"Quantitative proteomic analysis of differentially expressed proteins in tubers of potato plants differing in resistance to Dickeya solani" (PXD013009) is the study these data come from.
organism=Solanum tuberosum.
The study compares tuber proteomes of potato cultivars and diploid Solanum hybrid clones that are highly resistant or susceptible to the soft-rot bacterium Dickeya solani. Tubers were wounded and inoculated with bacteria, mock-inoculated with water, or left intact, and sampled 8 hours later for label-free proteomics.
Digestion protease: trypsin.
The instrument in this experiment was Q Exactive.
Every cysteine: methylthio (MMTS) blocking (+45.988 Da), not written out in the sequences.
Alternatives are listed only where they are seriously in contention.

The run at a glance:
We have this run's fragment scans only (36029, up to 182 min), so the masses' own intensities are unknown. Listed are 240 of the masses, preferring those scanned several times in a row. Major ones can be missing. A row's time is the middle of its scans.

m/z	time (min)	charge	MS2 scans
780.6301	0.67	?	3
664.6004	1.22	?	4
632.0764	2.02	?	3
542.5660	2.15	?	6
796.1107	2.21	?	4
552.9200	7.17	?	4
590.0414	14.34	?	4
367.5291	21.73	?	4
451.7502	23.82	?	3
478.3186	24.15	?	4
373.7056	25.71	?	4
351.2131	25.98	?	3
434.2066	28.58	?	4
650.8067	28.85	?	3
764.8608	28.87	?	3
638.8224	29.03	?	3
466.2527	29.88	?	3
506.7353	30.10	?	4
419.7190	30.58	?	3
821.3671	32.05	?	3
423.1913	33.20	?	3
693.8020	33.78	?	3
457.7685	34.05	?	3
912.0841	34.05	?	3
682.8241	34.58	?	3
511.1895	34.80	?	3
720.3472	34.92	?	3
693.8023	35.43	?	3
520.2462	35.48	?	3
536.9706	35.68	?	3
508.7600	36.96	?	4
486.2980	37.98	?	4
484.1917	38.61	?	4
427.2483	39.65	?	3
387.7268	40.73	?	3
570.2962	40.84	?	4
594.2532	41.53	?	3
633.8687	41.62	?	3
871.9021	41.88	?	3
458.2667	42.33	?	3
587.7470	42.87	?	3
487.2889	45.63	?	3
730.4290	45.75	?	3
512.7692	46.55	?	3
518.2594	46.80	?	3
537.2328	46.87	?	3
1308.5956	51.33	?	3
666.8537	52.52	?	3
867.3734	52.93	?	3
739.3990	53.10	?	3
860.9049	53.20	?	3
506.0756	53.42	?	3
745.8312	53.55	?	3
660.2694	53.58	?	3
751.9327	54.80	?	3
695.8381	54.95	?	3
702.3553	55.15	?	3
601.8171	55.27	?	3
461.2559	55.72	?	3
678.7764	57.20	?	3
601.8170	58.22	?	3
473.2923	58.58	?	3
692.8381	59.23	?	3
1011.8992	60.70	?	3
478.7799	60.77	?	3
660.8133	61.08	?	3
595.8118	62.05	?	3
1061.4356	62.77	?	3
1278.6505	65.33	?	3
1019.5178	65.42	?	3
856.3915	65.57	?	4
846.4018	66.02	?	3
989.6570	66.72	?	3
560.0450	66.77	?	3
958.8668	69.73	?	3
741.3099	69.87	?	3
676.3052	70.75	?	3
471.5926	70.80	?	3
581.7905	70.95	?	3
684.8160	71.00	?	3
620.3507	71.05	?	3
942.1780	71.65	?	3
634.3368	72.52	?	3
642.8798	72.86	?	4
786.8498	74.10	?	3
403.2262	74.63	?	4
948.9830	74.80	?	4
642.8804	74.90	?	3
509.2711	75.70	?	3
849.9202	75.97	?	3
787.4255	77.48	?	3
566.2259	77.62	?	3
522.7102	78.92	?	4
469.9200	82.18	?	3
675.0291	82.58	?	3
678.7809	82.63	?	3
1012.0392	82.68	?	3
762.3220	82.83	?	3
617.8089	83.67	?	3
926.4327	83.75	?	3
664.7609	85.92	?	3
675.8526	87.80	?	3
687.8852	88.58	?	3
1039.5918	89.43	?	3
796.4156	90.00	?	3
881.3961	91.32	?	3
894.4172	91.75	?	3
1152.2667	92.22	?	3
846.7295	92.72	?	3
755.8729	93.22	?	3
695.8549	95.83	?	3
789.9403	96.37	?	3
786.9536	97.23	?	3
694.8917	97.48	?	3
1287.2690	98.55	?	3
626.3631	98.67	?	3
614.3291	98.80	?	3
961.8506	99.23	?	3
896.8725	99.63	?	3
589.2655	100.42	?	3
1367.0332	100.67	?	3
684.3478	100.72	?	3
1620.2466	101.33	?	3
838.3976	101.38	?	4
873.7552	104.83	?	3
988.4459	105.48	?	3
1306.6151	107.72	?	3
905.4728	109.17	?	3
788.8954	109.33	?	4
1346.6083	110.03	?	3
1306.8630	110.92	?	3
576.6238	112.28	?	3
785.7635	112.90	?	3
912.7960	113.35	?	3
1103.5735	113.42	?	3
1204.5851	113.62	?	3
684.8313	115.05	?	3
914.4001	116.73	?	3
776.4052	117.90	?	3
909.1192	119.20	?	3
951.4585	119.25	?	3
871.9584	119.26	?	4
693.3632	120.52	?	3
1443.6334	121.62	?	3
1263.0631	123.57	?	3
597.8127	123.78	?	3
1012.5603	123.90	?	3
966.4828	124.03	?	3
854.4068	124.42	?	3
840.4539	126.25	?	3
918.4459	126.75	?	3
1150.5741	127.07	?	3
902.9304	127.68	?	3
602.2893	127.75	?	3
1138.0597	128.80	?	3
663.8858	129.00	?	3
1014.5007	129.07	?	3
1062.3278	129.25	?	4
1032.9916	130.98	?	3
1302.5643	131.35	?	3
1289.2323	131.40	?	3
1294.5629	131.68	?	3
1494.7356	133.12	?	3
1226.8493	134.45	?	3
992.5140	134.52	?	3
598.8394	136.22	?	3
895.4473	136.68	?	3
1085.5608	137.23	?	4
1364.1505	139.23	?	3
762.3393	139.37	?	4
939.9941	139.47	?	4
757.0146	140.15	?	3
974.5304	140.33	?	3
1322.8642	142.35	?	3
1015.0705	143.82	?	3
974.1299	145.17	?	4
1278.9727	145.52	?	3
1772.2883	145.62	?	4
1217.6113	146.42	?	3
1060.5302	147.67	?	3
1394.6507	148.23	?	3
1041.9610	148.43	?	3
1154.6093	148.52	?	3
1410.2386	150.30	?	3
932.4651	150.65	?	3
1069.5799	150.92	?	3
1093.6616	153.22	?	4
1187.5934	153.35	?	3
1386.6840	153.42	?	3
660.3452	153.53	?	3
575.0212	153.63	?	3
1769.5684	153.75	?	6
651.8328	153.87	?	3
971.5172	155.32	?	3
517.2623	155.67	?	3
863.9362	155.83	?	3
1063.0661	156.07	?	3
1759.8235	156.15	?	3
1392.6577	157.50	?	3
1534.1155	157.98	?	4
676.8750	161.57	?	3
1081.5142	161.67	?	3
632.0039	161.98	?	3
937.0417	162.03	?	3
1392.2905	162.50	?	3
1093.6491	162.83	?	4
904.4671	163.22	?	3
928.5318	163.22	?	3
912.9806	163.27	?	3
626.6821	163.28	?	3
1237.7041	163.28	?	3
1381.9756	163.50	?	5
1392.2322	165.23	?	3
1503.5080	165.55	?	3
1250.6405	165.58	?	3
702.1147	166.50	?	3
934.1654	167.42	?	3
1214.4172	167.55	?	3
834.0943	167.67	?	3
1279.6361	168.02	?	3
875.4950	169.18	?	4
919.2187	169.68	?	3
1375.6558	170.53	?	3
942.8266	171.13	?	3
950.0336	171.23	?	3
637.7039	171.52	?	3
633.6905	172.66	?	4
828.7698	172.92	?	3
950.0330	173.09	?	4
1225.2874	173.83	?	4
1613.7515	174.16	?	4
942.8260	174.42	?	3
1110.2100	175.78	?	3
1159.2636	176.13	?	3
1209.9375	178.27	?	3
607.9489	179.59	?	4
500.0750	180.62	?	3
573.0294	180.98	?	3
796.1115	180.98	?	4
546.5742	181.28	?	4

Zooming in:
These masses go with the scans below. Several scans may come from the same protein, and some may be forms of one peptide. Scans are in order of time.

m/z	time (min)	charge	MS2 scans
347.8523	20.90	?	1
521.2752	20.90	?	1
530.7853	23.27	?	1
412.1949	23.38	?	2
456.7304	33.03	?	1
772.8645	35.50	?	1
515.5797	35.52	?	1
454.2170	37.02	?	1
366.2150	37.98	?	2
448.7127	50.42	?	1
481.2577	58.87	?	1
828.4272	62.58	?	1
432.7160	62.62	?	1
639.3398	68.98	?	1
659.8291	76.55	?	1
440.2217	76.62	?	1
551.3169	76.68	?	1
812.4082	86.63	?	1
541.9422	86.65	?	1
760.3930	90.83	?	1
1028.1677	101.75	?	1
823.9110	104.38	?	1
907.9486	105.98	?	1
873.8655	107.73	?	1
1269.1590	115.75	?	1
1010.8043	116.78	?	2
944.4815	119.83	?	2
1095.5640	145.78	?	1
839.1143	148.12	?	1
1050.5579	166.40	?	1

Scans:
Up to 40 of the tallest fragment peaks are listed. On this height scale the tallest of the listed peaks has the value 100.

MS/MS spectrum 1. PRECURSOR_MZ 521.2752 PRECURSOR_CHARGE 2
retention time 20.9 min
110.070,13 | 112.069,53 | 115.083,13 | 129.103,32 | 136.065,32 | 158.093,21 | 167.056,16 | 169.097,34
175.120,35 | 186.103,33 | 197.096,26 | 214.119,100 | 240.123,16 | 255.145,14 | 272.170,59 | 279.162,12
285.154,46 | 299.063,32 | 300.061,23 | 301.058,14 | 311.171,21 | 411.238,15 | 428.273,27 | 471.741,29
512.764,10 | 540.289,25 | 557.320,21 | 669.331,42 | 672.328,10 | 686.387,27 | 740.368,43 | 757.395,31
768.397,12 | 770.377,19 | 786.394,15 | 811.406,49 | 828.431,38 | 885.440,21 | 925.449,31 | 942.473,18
Candidate sequences: {"VNAAEERPR": "99%"}
Matched peaks: 158.093 [y1-NH3], 175.120 [y1], 197.096 [b2-NH3], 214.119 [b2], 255.145 [y2-NH3], 272.170 [y2], 279.162 [y4++], 285.154 [b3], 428.273 [y3], 471.741 [y8++], 512.764 [p-NH3++], 540.289 [y4-NH3], 557.320 [y4], 669.331 [y5-NH3], 740.368 [y6-NH3], 757.395 [y6], 770.377 [b7], 811.406 [y7-NH3], 828.431 [y7], 925.449 [y8-NH3], 942.473 [y8]

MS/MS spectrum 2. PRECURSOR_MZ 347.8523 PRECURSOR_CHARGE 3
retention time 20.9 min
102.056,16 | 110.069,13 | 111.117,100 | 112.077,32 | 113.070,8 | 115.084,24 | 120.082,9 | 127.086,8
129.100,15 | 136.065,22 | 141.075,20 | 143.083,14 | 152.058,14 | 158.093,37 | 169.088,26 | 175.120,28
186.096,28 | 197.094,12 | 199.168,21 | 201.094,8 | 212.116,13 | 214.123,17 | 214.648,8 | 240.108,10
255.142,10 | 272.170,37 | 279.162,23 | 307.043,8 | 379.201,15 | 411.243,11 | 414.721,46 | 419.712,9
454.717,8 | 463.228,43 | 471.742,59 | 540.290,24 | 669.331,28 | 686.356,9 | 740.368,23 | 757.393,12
Same neutral mass as scan 1, at another charge and at about the same time. Recurring here: that scan's y1, y2, y4++, y6 and y8++.
Candidate sequences: {"VNAAEERPR": "99%"}
Matched peaks: 102.056 [imm E], 143.083 [int(AA)], 158.093 [y1-NH3], 175.120 [y1], 197.094 [b2-NH3], 255.142 [y2-NH3], 272.170 [y2], 279.162 [y4++], 379.201 [y6++], 411.243 [y3-NH3], 414.721 [y7++], 463.228 [y8-NH3++], 471.742 [y8++], 540.290 [y4-NH3], 669.331 [y5-NH3], 686.356 [y5], 740.368 [y6-NH3], 757.393 [y6]

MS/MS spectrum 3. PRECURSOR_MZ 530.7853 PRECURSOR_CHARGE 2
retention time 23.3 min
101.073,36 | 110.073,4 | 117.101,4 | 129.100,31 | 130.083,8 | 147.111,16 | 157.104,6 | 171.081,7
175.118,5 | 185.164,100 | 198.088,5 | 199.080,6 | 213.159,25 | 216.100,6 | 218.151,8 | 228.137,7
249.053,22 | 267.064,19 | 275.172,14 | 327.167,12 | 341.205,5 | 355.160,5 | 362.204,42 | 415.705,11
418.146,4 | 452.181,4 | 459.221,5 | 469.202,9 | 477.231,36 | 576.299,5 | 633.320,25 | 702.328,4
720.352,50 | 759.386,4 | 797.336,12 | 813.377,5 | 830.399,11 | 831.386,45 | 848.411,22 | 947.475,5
Candidate sequences: {"LVQSGVDSGAK": "99%"}
Matched peaks: 147.111 [y1], 185.164 [a2], 198.088 [int(QS-H2O)], 213.159 [b2], 216.100 [int(QS)], 218.151 [y2], 228.137 [int(VQ)], 275.172 [y3], 362.204 [y4], 415.705 [y9-H2O++], 459.221 [y5-H2O], 477.231 [y5], 576.299 [y6], 633.320 [y7], 720.352 [y8], 830.399 [y9-H2O], 831.386 [y9-NH3], 848.411 [y9], 947.475 [y10]

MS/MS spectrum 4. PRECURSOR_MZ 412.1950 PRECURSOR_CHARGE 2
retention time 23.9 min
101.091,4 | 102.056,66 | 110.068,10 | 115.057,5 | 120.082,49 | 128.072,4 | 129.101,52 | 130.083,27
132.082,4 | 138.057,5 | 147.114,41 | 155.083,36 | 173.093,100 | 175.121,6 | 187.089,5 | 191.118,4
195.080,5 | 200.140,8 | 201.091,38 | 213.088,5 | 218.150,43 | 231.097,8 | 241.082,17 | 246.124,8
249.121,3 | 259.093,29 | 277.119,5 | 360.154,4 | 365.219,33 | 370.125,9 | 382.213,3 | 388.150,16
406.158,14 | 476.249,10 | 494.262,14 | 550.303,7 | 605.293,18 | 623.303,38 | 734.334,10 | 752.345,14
Candidate sequences: {"AEEEFAK": "98%"}
Matched peaks: 102.056 [imm E], 120.082 [imm F], 129.101 [y1-H2O], 147.114 [y1], 173.093 [a2], 200.140 [y2-H2O], 218.150 [y2], 231.097 [int(EE-CO)], 241.082 [int(EE-H2O)], 259.093 [int(EE)], 277.119 [int(EF)], 365.219 [y3], 388.150 [int(EEF-H2O)], 406.158 [int(EEF)], 476.249 [y4-H2O], 494.262 [y4], 605.293 [y5-H2O], 623.303 [y5], 734.334 [y6-H2O], 752.345 [y6]

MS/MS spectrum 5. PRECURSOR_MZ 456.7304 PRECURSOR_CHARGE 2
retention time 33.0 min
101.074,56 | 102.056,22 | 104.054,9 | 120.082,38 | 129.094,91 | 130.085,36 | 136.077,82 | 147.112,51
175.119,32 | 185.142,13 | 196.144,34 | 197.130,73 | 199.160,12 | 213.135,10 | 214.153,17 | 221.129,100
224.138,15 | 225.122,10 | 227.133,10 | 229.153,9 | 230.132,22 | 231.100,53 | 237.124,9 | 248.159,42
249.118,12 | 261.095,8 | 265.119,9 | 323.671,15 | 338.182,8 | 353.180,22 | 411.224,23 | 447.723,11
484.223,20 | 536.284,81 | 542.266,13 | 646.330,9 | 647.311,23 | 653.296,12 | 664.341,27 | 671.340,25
Candidate sequences: {"TFQPTYR": "80%"}
Matched peaks: 120.082 [imm F], 136.077 [imm Y], 175.119 [y1], 221.129 [a2], 323.671 [y5-H2O++], 338.182 [y2], 447.723 [p-H2O++], 536.284 [y4], 646.330 [y5-H2O], 647.311 [y5-NH3], 664.341 [y5]

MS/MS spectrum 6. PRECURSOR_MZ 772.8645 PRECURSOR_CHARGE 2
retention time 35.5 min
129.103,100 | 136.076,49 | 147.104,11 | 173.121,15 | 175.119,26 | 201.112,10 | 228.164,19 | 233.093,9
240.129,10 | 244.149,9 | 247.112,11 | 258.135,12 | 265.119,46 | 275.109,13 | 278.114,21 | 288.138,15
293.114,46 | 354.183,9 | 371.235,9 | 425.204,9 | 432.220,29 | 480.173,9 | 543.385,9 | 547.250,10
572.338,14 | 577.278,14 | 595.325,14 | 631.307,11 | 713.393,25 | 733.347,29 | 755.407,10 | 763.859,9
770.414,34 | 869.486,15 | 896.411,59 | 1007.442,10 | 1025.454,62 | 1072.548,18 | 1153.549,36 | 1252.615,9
Candidate sequences: {"EYVKEYSVDQER": "99%"}
Matched peaks: 136.076 [imm Y], 175.119 [y1], 265.119 [a2], 293.114 [b2], 432.220 [y3], 547.250 [y4], 577.278 [y9++], 631.307 [b5-H2O], 733.347 [y6], 763.859 [p-H2O++], 896.411 [y7], 1007.442 [y8-H2O], 1025.454 [y8], 1153.549 [y9], 1252.615 [y10]

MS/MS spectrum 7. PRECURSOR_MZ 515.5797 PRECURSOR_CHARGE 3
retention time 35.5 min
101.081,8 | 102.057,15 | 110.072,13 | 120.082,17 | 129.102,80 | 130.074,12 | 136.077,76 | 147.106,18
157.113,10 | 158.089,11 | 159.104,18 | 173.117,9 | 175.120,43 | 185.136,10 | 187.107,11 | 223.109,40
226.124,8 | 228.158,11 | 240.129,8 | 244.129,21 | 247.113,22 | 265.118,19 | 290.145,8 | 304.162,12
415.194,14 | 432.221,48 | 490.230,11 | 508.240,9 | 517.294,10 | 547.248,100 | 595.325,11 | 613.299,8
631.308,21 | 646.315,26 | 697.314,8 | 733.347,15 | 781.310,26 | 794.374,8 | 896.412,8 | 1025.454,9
Same neutral mass as scan 6, in a different charge state and at about the same time. The peaks in common include scan 6's y1, y3, y4, y6, y7 and y8.
Candidate sequences: {"EYVKEYSVDQER": "99%"}
Matched peaks: 136.077 [imm Y], 175.120 [y1], 187.107 [int(SV)], 265.118 [a2], 304.162 [y2], 415.194 [y3-NH3], 432.221 [y3], 508.240 [int(KEYS)], 547.248 [y4], 631.308 [b5-H2O], 646.315 [y5], 733.347 [y6], 794.374 [b6-H2O], 896.412 [y7], 1025.454 [y8]

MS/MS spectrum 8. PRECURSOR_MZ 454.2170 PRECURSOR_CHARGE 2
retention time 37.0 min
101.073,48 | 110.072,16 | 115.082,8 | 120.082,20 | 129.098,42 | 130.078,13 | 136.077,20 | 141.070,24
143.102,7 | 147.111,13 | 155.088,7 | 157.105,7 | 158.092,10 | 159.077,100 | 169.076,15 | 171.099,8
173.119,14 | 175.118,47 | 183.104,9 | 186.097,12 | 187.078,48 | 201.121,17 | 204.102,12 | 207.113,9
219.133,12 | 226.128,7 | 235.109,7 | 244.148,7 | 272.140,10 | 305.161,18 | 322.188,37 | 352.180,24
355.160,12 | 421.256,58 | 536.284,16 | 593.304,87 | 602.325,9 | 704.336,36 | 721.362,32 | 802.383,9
Candidate sequences: {"DAQGDVFR": "99%"}
Matched peaks: 120.082 [imm F], 158.092 [y1-NH3], 159.077 [a2], 175.118 [y1], 305.161 [y2-NH3], 322.188 [y2], 352.180 [y6-H2O++], 421.256 [y3], 536.284 [y4], 593.304 [y5], 704.336 [y6-NH3], 721.362 [y6]

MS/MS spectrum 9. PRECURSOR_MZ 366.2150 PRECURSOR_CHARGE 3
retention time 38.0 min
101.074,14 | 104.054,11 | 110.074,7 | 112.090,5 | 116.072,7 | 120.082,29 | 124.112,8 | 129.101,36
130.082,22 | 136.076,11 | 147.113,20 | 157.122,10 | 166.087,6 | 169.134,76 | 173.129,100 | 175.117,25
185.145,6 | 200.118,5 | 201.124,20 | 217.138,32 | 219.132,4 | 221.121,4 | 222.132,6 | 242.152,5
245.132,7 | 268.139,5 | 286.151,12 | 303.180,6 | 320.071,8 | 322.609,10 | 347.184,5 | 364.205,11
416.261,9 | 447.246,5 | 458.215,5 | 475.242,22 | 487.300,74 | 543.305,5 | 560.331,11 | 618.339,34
Candidate sequences: none found

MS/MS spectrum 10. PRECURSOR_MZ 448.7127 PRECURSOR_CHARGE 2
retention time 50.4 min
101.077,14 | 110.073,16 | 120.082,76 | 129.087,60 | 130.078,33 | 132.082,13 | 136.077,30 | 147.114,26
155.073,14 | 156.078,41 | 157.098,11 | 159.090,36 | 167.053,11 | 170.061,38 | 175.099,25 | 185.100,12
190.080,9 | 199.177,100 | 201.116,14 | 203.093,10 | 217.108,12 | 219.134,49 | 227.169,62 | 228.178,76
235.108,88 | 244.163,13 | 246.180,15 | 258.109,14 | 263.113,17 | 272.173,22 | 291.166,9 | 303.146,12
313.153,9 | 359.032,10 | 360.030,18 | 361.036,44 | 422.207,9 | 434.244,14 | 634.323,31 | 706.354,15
Candidate sequences: {"DFAEGMVK": "65%"}
Matched peaks: 120.082 [imm F], 147.114 [y1], 235.108 [a2], 246.180 [y2], 258.109 [int(AEG)], 434.244 [y4], 634.323 [y6]

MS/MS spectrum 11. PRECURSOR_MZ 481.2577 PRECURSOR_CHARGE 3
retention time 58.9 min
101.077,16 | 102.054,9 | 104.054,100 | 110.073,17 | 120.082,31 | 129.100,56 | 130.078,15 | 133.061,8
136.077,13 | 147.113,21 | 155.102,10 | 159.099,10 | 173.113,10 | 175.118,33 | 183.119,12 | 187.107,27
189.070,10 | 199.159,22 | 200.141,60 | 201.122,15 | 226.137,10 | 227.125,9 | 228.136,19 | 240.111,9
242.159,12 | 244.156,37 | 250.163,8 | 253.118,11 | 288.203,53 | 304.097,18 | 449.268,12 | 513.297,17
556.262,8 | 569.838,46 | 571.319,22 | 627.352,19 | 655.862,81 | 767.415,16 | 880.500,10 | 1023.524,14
Candidate sequences: {"MGDLQLGRPGEIR": "99%"}
Matched peaks: 102.054 [imm E], 104.054 [imm M], 175.118 [y1], 189.070 [b2], 288.203 [y2], 304.097 [b3], 449.268 [y8++], 513.297 [y9++], 569.838 [y10++], 571.319 [y5], 627.352 [y11++], 655.862 [y12++], 767.415 [y7-NH3], 880.500 [y8-NH3]

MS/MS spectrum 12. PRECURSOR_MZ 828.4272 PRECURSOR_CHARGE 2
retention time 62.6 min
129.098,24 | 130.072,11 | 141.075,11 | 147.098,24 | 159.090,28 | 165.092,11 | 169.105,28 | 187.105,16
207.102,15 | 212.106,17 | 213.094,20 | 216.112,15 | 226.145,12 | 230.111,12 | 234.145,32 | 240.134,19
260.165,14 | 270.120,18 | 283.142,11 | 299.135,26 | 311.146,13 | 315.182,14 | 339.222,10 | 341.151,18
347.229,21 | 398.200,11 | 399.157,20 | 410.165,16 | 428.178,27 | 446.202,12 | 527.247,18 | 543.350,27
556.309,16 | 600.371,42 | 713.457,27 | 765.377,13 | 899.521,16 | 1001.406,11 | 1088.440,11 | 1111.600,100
Candidate sequences: {"VSAGTEPDADLGPVISK": "99%"}
Matched peaks: 234.145 [y2], 240.134 [b3-H2O], 347.229 [y3], 398.200 [b5-H2O], 527.247 [b6-H2O], 543.350 [y5], 556.309 [y11++], 600.371 [y6], 713.457 [y7], 899.521 [y9], 1111.600 [y11]

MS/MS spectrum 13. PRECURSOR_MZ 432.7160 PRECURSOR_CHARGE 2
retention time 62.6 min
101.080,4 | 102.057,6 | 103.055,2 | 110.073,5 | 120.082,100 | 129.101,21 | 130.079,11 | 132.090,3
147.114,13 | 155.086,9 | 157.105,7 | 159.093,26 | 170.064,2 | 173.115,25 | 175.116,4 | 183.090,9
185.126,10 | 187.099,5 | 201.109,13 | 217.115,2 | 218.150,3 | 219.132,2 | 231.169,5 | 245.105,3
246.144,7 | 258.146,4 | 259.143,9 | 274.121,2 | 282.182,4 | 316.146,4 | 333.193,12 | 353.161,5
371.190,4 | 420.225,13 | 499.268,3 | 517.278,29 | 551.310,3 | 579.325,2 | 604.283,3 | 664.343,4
Candidate sequences: {"EAFPSWK": "85%"}
Matched peaks: 102.057 [a1], 120.082 [imm F], 129.101 [y1-H2O], 147.114 [y1], 159.093 [imm W], 259.143 [y4++], 274.121 [int(SW)], 333.193 [y2], 420.225 [y3], 499.268 [y4-H2O], 517.278 [y4], 664.343 [y5]

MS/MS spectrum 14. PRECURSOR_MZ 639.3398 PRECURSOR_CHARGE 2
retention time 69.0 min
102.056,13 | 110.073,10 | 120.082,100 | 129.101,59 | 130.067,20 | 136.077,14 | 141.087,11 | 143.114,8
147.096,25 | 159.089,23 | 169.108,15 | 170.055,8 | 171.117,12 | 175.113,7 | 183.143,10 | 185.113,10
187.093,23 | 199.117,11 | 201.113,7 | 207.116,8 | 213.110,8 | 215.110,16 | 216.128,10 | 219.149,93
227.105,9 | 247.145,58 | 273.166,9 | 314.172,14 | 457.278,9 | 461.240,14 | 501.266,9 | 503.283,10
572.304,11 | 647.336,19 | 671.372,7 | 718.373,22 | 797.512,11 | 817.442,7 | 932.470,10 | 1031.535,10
Candidate sequences: {"FVVDVAGSKLDQ": "99%"}
Matched peaks: 120.082 [imm F], 219.149 [a2], 247.145 [b2], 314.172 [int(VVD)], 461.240 [b4], 503.283 [y4], 572.304 [y5-H2O], 647.336 [y6], 718.373 [y7], 817.442 [y8], 932.470 [y9], 1031.535 [y10]

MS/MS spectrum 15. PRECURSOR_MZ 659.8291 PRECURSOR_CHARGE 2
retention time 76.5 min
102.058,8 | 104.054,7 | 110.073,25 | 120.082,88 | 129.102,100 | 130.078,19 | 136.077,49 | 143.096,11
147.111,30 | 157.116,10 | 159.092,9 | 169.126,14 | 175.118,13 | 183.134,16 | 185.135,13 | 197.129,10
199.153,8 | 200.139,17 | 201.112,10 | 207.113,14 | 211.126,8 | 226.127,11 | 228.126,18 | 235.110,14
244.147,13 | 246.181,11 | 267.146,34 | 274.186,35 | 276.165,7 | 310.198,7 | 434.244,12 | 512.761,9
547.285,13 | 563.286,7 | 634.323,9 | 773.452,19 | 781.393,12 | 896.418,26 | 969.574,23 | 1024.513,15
Candidate sequences: {"FFKDFAEGMVK": "99%"}
Matched peaks: 104.054 [imm M], 120.082 [imm F], 129.102 [y1-H2O], 147.111 [y1], 246.181 [y2], 267.146 [a2], 434.244 [y4], 512.761 [y9++], 563.286 [y5], 634.323 [y6], 781.393 [y7], 896.418 [y8], 1024.513 [y9]

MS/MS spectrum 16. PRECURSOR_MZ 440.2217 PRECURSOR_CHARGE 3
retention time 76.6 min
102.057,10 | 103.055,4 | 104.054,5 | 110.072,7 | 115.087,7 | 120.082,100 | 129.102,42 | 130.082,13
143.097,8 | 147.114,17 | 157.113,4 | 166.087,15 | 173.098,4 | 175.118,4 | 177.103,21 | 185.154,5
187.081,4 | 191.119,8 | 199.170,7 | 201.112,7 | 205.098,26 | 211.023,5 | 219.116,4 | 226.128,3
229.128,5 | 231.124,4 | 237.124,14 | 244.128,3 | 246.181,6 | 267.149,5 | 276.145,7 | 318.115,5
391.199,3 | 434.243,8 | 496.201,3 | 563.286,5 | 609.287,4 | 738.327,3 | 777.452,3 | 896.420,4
Same neutral mass as scan 15, at another charge and at about the same time. The peaks in common include that scan's y1, y2, y4, y5 and y8.
Candidate sequences: {"FFKDFAEGMVK": "99%"}
Matched peaks: 104.054 [imm M], 120.082 [imm F], 129.102 [y1-H2O], 147.114 [y1], 246.181 [y2], 267.149 [a2], 318.115 [int(EGM)], 391.199 [y7++], 434.243 [y4], 563.286 [y5], 896.420 [y8]

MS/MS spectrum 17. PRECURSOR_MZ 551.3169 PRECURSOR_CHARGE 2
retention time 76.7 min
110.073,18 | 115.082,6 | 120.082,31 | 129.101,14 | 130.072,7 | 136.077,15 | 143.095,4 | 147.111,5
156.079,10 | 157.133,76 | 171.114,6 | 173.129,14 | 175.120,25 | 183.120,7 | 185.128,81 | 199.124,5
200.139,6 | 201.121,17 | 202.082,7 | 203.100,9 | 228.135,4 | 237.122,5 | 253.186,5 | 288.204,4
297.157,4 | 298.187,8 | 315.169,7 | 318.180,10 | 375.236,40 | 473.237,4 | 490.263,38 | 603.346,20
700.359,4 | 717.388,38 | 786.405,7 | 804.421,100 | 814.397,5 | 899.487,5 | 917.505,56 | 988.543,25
Candidate sequences: {"LALSNIDSLR": "99%"}
Matched peaks: 157.133 [a2], 175.120 [y1], 185.128 [b2], 200.139 [int(NI-CO)], 202.082 [int(SN)], 228.135 [int(NI)], 288.204 [y2], 297.157 [int(LSN-H2O)], 315.169 [int(LSN)], 375.236 [y3], 473.237 [y4-NH3], 490.263 [y4], 603.346 [y5], 700.359 [y6-NH3], 717.388 [y6], 786.405 [y7-H2O], 804.421 [y7], 899.487 [y8-H2O], 917.505 [y8], 988.543 [y9]

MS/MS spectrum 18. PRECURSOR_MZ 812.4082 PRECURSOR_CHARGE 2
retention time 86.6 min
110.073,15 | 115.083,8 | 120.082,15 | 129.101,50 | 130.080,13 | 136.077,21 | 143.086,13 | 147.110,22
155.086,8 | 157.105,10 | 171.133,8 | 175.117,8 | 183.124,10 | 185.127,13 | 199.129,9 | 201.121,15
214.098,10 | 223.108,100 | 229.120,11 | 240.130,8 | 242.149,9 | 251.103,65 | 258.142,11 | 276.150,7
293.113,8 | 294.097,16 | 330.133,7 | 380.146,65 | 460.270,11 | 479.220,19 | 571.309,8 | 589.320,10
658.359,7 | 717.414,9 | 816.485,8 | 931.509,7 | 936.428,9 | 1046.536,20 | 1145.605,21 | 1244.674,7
Candidate sequences: {"SYEVVDDVKEALEK": "99%"}
Matched peaks: 129.101 [y1-H2O], 136.077 [imm Y], 185.127 [int(AL)], 223.108 [a2], 229.120 [int(EV)], 251.103 [b2], 258.142 [y2-H2O], 293.113 [int(YE)], 380.146 [b3], 571.309 [y5-H2O], 589.320 [y5], 717.414 [y6], 816.485 [y7], 931.509 [y8], 1046.536 [y9], 1145.605 [y10], 1244.674 [y11]

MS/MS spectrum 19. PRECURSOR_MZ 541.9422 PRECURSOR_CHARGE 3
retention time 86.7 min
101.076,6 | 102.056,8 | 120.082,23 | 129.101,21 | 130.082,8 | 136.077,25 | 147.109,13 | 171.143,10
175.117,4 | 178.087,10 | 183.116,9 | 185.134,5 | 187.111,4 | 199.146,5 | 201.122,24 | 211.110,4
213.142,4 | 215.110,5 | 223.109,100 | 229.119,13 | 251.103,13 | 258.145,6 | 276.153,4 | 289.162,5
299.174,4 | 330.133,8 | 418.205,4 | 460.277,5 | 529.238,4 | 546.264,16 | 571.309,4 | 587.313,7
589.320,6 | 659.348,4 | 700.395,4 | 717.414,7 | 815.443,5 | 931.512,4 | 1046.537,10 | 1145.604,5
Same neutral mass as scan 18, in a different charge state and at about the same time. The peaks in common include that scan's b2, y5, y6, y8, y9 and y10.
Candidate sequences: {"SYEVVDDVKEALEK": "99%"}
Matched peaks: 102.056 [imm E], 129.101 [y1-H2O], 136.077 [imm Y], 199.146 [int(VV)], 201.122 [int(EV-CO)], 211.110 [int(EV-H2O)], 223.109 [a2], 229.119 [int(EV)], 251.103 [b2], 258.145 [y2-H2O], 276.153 [y2], 460.277 [y4], 571.309 [y5-H2O], 589.320 [y5], 700.395 [y6-NH3], 717.414 [y6], 931.512 [y8], 1046.537 [y9], 1145.604 [y10]

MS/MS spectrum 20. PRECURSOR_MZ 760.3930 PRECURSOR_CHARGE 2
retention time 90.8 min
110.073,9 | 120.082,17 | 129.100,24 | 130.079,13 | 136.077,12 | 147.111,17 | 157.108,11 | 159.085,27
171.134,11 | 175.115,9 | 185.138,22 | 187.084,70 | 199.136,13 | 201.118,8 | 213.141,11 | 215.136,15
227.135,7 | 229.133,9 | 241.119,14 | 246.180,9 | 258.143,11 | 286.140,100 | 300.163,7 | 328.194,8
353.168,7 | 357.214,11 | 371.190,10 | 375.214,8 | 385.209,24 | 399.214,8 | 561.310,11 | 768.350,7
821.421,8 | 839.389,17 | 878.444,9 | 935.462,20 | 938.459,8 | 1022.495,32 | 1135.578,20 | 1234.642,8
Candidate sequences: {"DAVVLSGGPYWEVK": "99%"}
Matched peaks: 136.077 [imm Y], 147.111 [y1], 246.180 [y2], 258.143 [a3], 286.140 [b3], 357.214 [y3-H2O], 385.209 [b4], 561.310 [y4], 821.421 [y6], 878.444 [y7], 935.462 [y8], 1022.495 [y9], 1135.578 [y10], 1234.642 [y11]

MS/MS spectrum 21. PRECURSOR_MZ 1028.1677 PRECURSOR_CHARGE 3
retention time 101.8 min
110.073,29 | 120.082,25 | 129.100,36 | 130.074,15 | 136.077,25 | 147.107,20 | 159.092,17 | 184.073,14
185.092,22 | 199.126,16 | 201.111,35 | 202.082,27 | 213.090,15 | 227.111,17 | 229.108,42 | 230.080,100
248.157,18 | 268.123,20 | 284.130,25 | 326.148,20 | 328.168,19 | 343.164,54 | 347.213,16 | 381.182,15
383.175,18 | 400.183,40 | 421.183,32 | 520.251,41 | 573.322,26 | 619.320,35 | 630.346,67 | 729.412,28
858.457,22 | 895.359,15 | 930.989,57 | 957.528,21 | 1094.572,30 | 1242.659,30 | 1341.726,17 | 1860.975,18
Candidate sequences: {"NDLGMSNYPMVPGHEVVGEVVEVGPEVTK": "90%"}
Matched peaks: 110.073 [imm H], 136.077 [imm Y], 202.082 [a2], 230.080 [b2], 248.157 [y2], 328.168 [int(PMV)], 343.164 [b3], 400.183 [b4], 421.183 [int(PGHE)], 520.251 [int(PGHEV)], 573.322 [y5], 619.320 [int(PGHEVV)], 630.346 [y6], 729.412 [y7], 858.457 [y8], 895.359 [b8], 930.989 [y18++], 957.528 [y9], 1094.572 [y21++], 1242.659 [y12], 1341.726 [y13], 1860.975 [y18]

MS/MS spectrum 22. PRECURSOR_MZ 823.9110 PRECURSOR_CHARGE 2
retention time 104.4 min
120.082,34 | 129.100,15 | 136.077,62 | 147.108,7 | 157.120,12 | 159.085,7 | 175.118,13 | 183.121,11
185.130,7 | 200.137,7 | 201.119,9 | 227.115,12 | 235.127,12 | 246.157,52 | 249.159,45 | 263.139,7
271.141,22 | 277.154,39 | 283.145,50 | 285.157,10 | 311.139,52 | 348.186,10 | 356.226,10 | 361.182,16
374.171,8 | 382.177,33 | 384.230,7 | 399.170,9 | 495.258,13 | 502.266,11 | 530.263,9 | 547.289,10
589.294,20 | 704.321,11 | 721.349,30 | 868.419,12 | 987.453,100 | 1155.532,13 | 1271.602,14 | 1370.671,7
Candidate sequences: {"IYVGNIPWDIDDAR": "99%"}
Matched peaks: 136.077 [imm Y], 175.118 [y1], 246.157 [y2], 249.159 [a2], 263.139 [int(YV)], 271.141 [int(VGN)], 277.154 [b2], 285.157 [int(GNI)], 361.182 [y3], 530.263 [b5-NH3], 547.289 [b5], 589.294 [y5], 704.321 [y6], 987.453 [y8], 1271.602 [y11], 1370.671 [y12]

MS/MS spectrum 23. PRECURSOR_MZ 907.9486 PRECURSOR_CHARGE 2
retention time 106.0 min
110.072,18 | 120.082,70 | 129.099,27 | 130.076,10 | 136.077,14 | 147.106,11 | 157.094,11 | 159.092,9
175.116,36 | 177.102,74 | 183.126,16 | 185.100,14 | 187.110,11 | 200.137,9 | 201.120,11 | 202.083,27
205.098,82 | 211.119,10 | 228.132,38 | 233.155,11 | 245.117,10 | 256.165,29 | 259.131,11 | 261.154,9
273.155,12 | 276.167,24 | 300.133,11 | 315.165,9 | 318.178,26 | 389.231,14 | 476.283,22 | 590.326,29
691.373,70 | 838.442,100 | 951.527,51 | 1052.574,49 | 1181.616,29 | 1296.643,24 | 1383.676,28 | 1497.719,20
Candidate sequences: {"GFLNSDETLFTNSITR": "99%"}
Matched peaks: 120.082 [imm F], 177.102 [a2], 202.083 [int(NS)], 205.098 [b2], 228.132 [int(LN)], 276.167 [y2], 315.165 [int(LNS)], 318.178 [b3], 476.283 [y4], 590.326 [y5], 691.373 [y6], 838.442 [y7], 951.527 [y8], 1052.574 [y9], 1181.616 [y10], 1296.643 [y11], 1383.676 [y12], 1497.719 [y13]

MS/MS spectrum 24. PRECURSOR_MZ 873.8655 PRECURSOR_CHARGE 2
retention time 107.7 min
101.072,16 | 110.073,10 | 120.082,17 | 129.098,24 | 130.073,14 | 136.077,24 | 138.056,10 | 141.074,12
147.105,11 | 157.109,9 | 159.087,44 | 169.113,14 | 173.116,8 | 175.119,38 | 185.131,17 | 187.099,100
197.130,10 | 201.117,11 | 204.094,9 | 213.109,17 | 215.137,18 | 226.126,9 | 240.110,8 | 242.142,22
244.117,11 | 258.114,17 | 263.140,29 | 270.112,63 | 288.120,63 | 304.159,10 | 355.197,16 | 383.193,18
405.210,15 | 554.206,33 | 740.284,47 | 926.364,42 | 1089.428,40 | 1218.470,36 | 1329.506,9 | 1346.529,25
Candidate sequences: {"GETLQEYWWCTER": "99%"}
Matched peaks: 101.072 [imm Q], 136.077 [imm Y], 157.109 [y1-H2O], 175.119 [y1], 197.130 [int(TL-H2O)], 215.137 [int(TL)], 270.112 [b3-H2O], 288.120 [b3], 304.159 [y2], 383.193 [b4-H2O], 405.210 [y3], 554.206 [y4], 740.284 [y5], 926.364 [y6], 1089.428 [y7], 1218.470 [y8], 1329.506 [y9-NH3], 1346.529 [y9]

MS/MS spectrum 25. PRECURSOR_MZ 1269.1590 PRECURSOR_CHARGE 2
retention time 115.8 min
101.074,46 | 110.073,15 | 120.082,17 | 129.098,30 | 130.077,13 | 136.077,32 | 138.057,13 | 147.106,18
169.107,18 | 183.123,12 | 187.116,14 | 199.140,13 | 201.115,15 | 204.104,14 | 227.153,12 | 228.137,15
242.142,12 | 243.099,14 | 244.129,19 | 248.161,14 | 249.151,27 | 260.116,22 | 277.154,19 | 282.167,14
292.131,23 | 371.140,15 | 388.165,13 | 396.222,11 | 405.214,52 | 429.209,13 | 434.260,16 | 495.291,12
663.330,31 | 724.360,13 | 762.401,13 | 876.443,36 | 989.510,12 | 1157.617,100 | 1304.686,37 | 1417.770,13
Candidate sequences: {"LYQMQANGTLLFPAINVNDSVTK": "99%"}
Matched peaks: 120.082 [imm F], 136.077 [imm Y], 228.137 [int(IN)], 248.161 [y2], 277.154 [b2], 292.131 [int(YQ)], 388.165 [int(QMQ)], 396.222 [int(PAIN)], 405.214 [b3], 434.260 [y4], 495.291 [int(PAINV)], 663.330 [y6], 762.401 [y7], 876.443 [y8], 1157.617 [y11], 1304.686 [y12], 1417.770 [y13]

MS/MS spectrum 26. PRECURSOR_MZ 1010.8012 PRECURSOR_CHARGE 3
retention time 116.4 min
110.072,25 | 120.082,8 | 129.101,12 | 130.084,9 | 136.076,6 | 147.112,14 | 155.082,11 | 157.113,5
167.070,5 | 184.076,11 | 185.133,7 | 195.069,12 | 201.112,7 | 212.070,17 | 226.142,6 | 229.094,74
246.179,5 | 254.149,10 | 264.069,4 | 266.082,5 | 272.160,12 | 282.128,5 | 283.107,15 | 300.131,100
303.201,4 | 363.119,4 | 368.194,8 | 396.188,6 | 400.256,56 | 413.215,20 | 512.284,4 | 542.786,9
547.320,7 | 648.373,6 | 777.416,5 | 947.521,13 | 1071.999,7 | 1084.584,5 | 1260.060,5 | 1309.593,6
Candidate sequences: {"NNAIVCNIGHFDNEIDMHGLETFPGVK": "99%"}
Matched peaks: 110.072 [imm H], 120.082 [imm F], 129.101 [y1-H2O], 147.112 [y1], 155.082 [int(PG)], 212.070 [b2-NH3], 229.094 [b2], 246.179 [y2], 254.149 [int(PGV)], 283.107 [b3-NH3], 300.131 [b3], 303.201 [y3], 363.119 [int(VCN)], 396.188 [b4-NH3], 400.256 [y4], 413.215 [b4], 512.284 [b5], 542.786 [y10++], 547.320 [y5], 648.373 [y6], 777.416 [y7], 947.521 [y9], 1071.999 [y19++], 1084.584 [y10], 1260.060 [y22++], 1309.593 [y23++]

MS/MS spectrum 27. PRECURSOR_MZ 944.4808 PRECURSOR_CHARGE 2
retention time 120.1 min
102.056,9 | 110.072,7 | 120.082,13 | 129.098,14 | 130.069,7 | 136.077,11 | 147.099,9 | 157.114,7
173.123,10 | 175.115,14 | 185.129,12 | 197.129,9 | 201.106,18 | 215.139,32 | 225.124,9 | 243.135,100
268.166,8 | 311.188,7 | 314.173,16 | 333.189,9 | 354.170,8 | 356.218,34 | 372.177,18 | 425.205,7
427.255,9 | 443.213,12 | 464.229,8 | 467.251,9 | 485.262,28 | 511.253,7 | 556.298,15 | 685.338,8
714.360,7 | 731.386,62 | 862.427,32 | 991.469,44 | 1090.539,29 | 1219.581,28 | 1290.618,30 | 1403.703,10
Candidate sequences: {"LEIELAEVEMPGLMASR": "99%"}
Matched peaks: 102.056 [imm E], 185.129 [int(LA)], 215.139 [a2], 225.124 [b2-H2O], 243.135 [b2], 268.166 [int(PGL)], 314.173 [int(ELA)], 333.189 [y3], 356.218 [b3], 372.177 [int(EIE)], 427.255 [int(IELA)], 443.213 [int(ELAE)], 464.229 [y4], 467.251 [b4-H2O], 485.262 [b4], 714.360 [y7-NH3], 731.386 [y7], 862.427 [y8], 991.469 [y9], 1090.539 [y10], 1219.581 [y11], 1290.618 [y12], 1403.703 [y13]

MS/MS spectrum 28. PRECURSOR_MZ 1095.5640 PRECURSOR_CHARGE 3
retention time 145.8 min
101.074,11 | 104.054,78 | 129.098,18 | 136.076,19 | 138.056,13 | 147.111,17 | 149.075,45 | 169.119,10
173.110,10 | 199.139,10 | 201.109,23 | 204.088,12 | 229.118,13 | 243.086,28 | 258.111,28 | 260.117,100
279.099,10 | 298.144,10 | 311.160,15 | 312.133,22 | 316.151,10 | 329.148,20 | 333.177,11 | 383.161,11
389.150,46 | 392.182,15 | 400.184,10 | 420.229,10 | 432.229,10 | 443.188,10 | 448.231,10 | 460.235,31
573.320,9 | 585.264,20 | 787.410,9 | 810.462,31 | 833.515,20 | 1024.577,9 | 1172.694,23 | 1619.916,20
Candidate sequences: {"MQEAADSLDYIIDTVPVNHPLEPYLSLLK": "60%"}
Matched peaks: 104.054 [imm M], 136.076 [imm Y], 147.111 [y1], 258.111 [int(AAD)], 316.151 [int(DSL)], 329.148 [int(QEA)], 389.150 [b3], 392.182 [int(LDY)], 400.184 [int(QEAA)], 448.231 [int(PVNH)], 810.462 [y14++], 833.515 [y7], 1024.577 [y18++], 1172.694 [y10], 1619.916 [y14]

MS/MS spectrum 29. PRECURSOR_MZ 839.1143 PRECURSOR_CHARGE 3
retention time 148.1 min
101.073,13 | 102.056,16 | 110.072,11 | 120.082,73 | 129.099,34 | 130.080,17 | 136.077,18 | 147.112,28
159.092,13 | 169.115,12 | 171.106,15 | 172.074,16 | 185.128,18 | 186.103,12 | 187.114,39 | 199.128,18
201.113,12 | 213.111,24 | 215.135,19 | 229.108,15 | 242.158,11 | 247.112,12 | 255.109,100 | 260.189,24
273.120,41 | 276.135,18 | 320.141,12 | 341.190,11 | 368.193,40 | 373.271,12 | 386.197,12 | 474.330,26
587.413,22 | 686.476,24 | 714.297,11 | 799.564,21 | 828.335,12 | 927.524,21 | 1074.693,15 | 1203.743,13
Candidate sequences: {"NGTIPDPTSTDNVEFQLVLTIIK": "90%"}
Matched peaks: 102.056 [imm E], 120.082 [imm F], 147.112 [y1], 172.074 [b2], 255.109 [b3-H2O], 273.120 [b3], 276.135 [int(FQ)], 368.193 [b4-H2O], 386.197 [b4], 474.330 [y4], 587.413 [y5], 686.476 [y6], 799.564 [y7], 1074.693 [y9], 1203.743 [y10]

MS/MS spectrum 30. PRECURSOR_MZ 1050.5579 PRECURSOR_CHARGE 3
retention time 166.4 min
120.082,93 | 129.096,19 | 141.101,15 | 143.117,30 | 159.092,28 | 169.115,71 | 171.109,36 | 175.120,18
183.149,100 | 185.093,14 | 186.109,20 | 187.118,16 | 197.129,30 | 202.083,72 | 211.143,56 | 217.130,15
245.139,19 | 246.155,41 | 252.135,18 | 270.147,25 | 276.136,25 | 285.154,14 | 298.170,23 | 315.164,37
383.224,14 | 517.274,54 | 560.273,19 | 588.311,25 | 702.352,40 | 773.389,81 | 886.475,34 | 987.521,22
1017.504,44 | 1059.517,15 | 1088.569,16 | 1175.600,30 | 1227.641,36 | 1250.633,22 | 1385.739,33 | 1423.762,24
Candidate sequences: {"FQTEIESGQIGINVPIPVPLPFFSFTGSK": "60%"}
Matched peaks: 120.082 [imm F], 270.147 [y5++], 276.136 [b2], 285.154 [int(GIN)], 773.389 [y7], 1017.504 [y9], 1227.641 [y11], 1423.762 [y13]

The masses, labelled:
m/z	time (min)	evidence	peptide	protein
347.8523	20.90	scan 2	VNAAEERPR	galactinol--sucrose galactosyltransferase (A0ABQ7VIH4)
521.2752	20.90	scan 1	VNAAEERPR	galactinol--sucrose galactosyltransferase (A0ABQ7VIH4)
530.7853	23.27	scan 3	LVQSGVDSGAK	methylmalonate-semialdehyde dehydrogenase (CoA acylating) (A0ABQ7WRQ0)
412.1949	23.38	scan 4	AEEEFAK	Adenosylhomocysteinase (A0ABQ7TYR5)
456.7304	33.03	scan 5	TFQPTYR (uncertain)	galactinol--sucrose galactosyltransferase (A0ABQ7VIH4), if the peptide is right
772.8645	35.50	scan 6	EYVKEYSVDQER	Peroxidase (M1BC20)
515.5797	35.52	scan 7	EYVKEYSVDQER	Peroxidase (M1BC20)
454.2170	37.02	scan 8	DAQGDVFR	methylmalonate-semialdehyde dehydrogenase (CoA acylating) (A0ABQ7WRQ0)
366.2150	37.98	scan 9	no label	-
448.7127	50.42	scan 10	DFAEGMVK (uncertain)	Peroxidase (M1BC20), if the peptide is right
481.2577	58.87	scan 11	MGDLQLGRPGEIR	Peroxidase (M1BC20)
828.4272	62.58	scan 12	VSAGTEPDADLGPVISK	methylmalonate-semialdehyde dehydrogenase (CoA acylating) (A0ABQ7WRQ0)
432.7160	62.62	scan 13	EAFPSWK	methylmalonate-semialdehyde dehydrogenase (CoA acylating) (A0ABQ7WRQ0)
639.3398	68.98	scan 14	FVVDVAGSKLDQ	Enoyl reductase (ER) domain-containing protein (A0ABQ7WS15)
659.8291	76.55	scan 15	FFKDFAEGMVK	Peroxidase (M1BC20)
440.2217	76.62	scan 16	FFKDFAEGMVK	Peroxidase (M1BC20)
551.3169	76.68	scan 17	LALSNIDSLR	Peroxidase (M1BC20)
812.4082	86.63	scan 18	SYEVVDDVKEALEK	Peroxidase (M1BC20)
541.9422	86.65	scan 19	SYEVVDDVKEALEK	Peroxidase (M1BC20)
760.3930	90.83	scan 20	DAVVLSGGPYWEVK	Peroxidase (M1BC20)
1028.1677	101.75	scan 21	NDLGMSNYPMVPGHEVVGEVVEVGPEVTK	Enoyl reductase (ER) domain-containing protein (A0ABQ7WS15)
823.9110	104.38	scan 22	IYVGNIPWDIDDAR	galactinol--sucrose galactosyltransferase (A0ABQ7VIH4)
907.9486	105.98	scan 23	GFLNSDETLFTNSITR	Peroxidase (M1BC20)
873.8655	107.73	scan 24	GETLQEYWWCTER	Adenosylhomocysteinase (A0ABQ7TYR5)
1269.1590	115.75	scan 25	LYQMQANGTLLFPAINVNDSVTK	Adenosylhomocysteinase (A0ABQ7TYR5)
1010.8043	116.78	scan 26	NNAIVCNIGHFDNEIDMHGLETFPGVK	Adenosylhomocysteinase (A0ABQ7TYR5)
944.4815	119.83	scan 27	LEIELAEVEMPGLMASR	Adenosylhomocysteinase (A0ABQ7TYR5)
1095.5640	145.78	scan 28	MQEAADSLDYIIDTVPVNHPLEPYLSLLK (uncertain)	Enoyl reductase (ER) domain-containing protein (A0ABQ7WS15), if the peptide is right
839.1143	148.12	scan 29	NGTIPDPTSTDNVEFQLVLTIIK	Adenosylhomocysteinase (A0ABQ7TYR5)
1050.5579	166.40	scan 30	FQTEIESGQIGINVPIPVPLPFFSFTGSK (uncertain)	methylmalonate-semialdehyde dehydrogenase (CoA acylating) (A0ABQ7WRQ0), if the peptide is right

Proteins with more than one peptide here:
- Scans 1, 2 and 22: 2 peptides of galactinol--sucrose galactosyltransferase (KY290_019899, A0ABQ7VIH4). These scans cover residues 888-901 and 959-967 of its 971 residues. Scan 5 may belong here too.
- Scans 3, 8, 12 and 13: 4 peptides of methylmalonate-semialdehyde dehydrogenase (CoA acylating) (KY290_003007, A0ABQ7WRQ0). These scans cover residues 104-110, 149-156, 361-377 and 386-396 of its 550 residues. Scan 30 may belong here too.
- Scans 4, 24, 25, 26, 27 and 29: 6 peptides of Adenosylhomocysteinase (KY290_038557, A0ABQ7TYR5). These scans cover residues 27-43, 111-123, 153-182, 213-235 and 341-367 of its 851 residues.
- Scans 6, 7, 11, 15, 16, 17, 18, 19, 20 and 23: 7 peptides of Peroxidase (LOC102590326, M1BC20). These scans cover residues 88-111, 129-142 and 262-313 of its 337 residues. Scan 10 may belong here too.
- Scans 14 and 21: 2 peptides of Enoyl reductase (ER) domain-containing protein (KY290_003118, A0ABQ7WS15). These scans cover residues 56-84 and 346-357 of its 357 residues. Scan 28 may belong here too.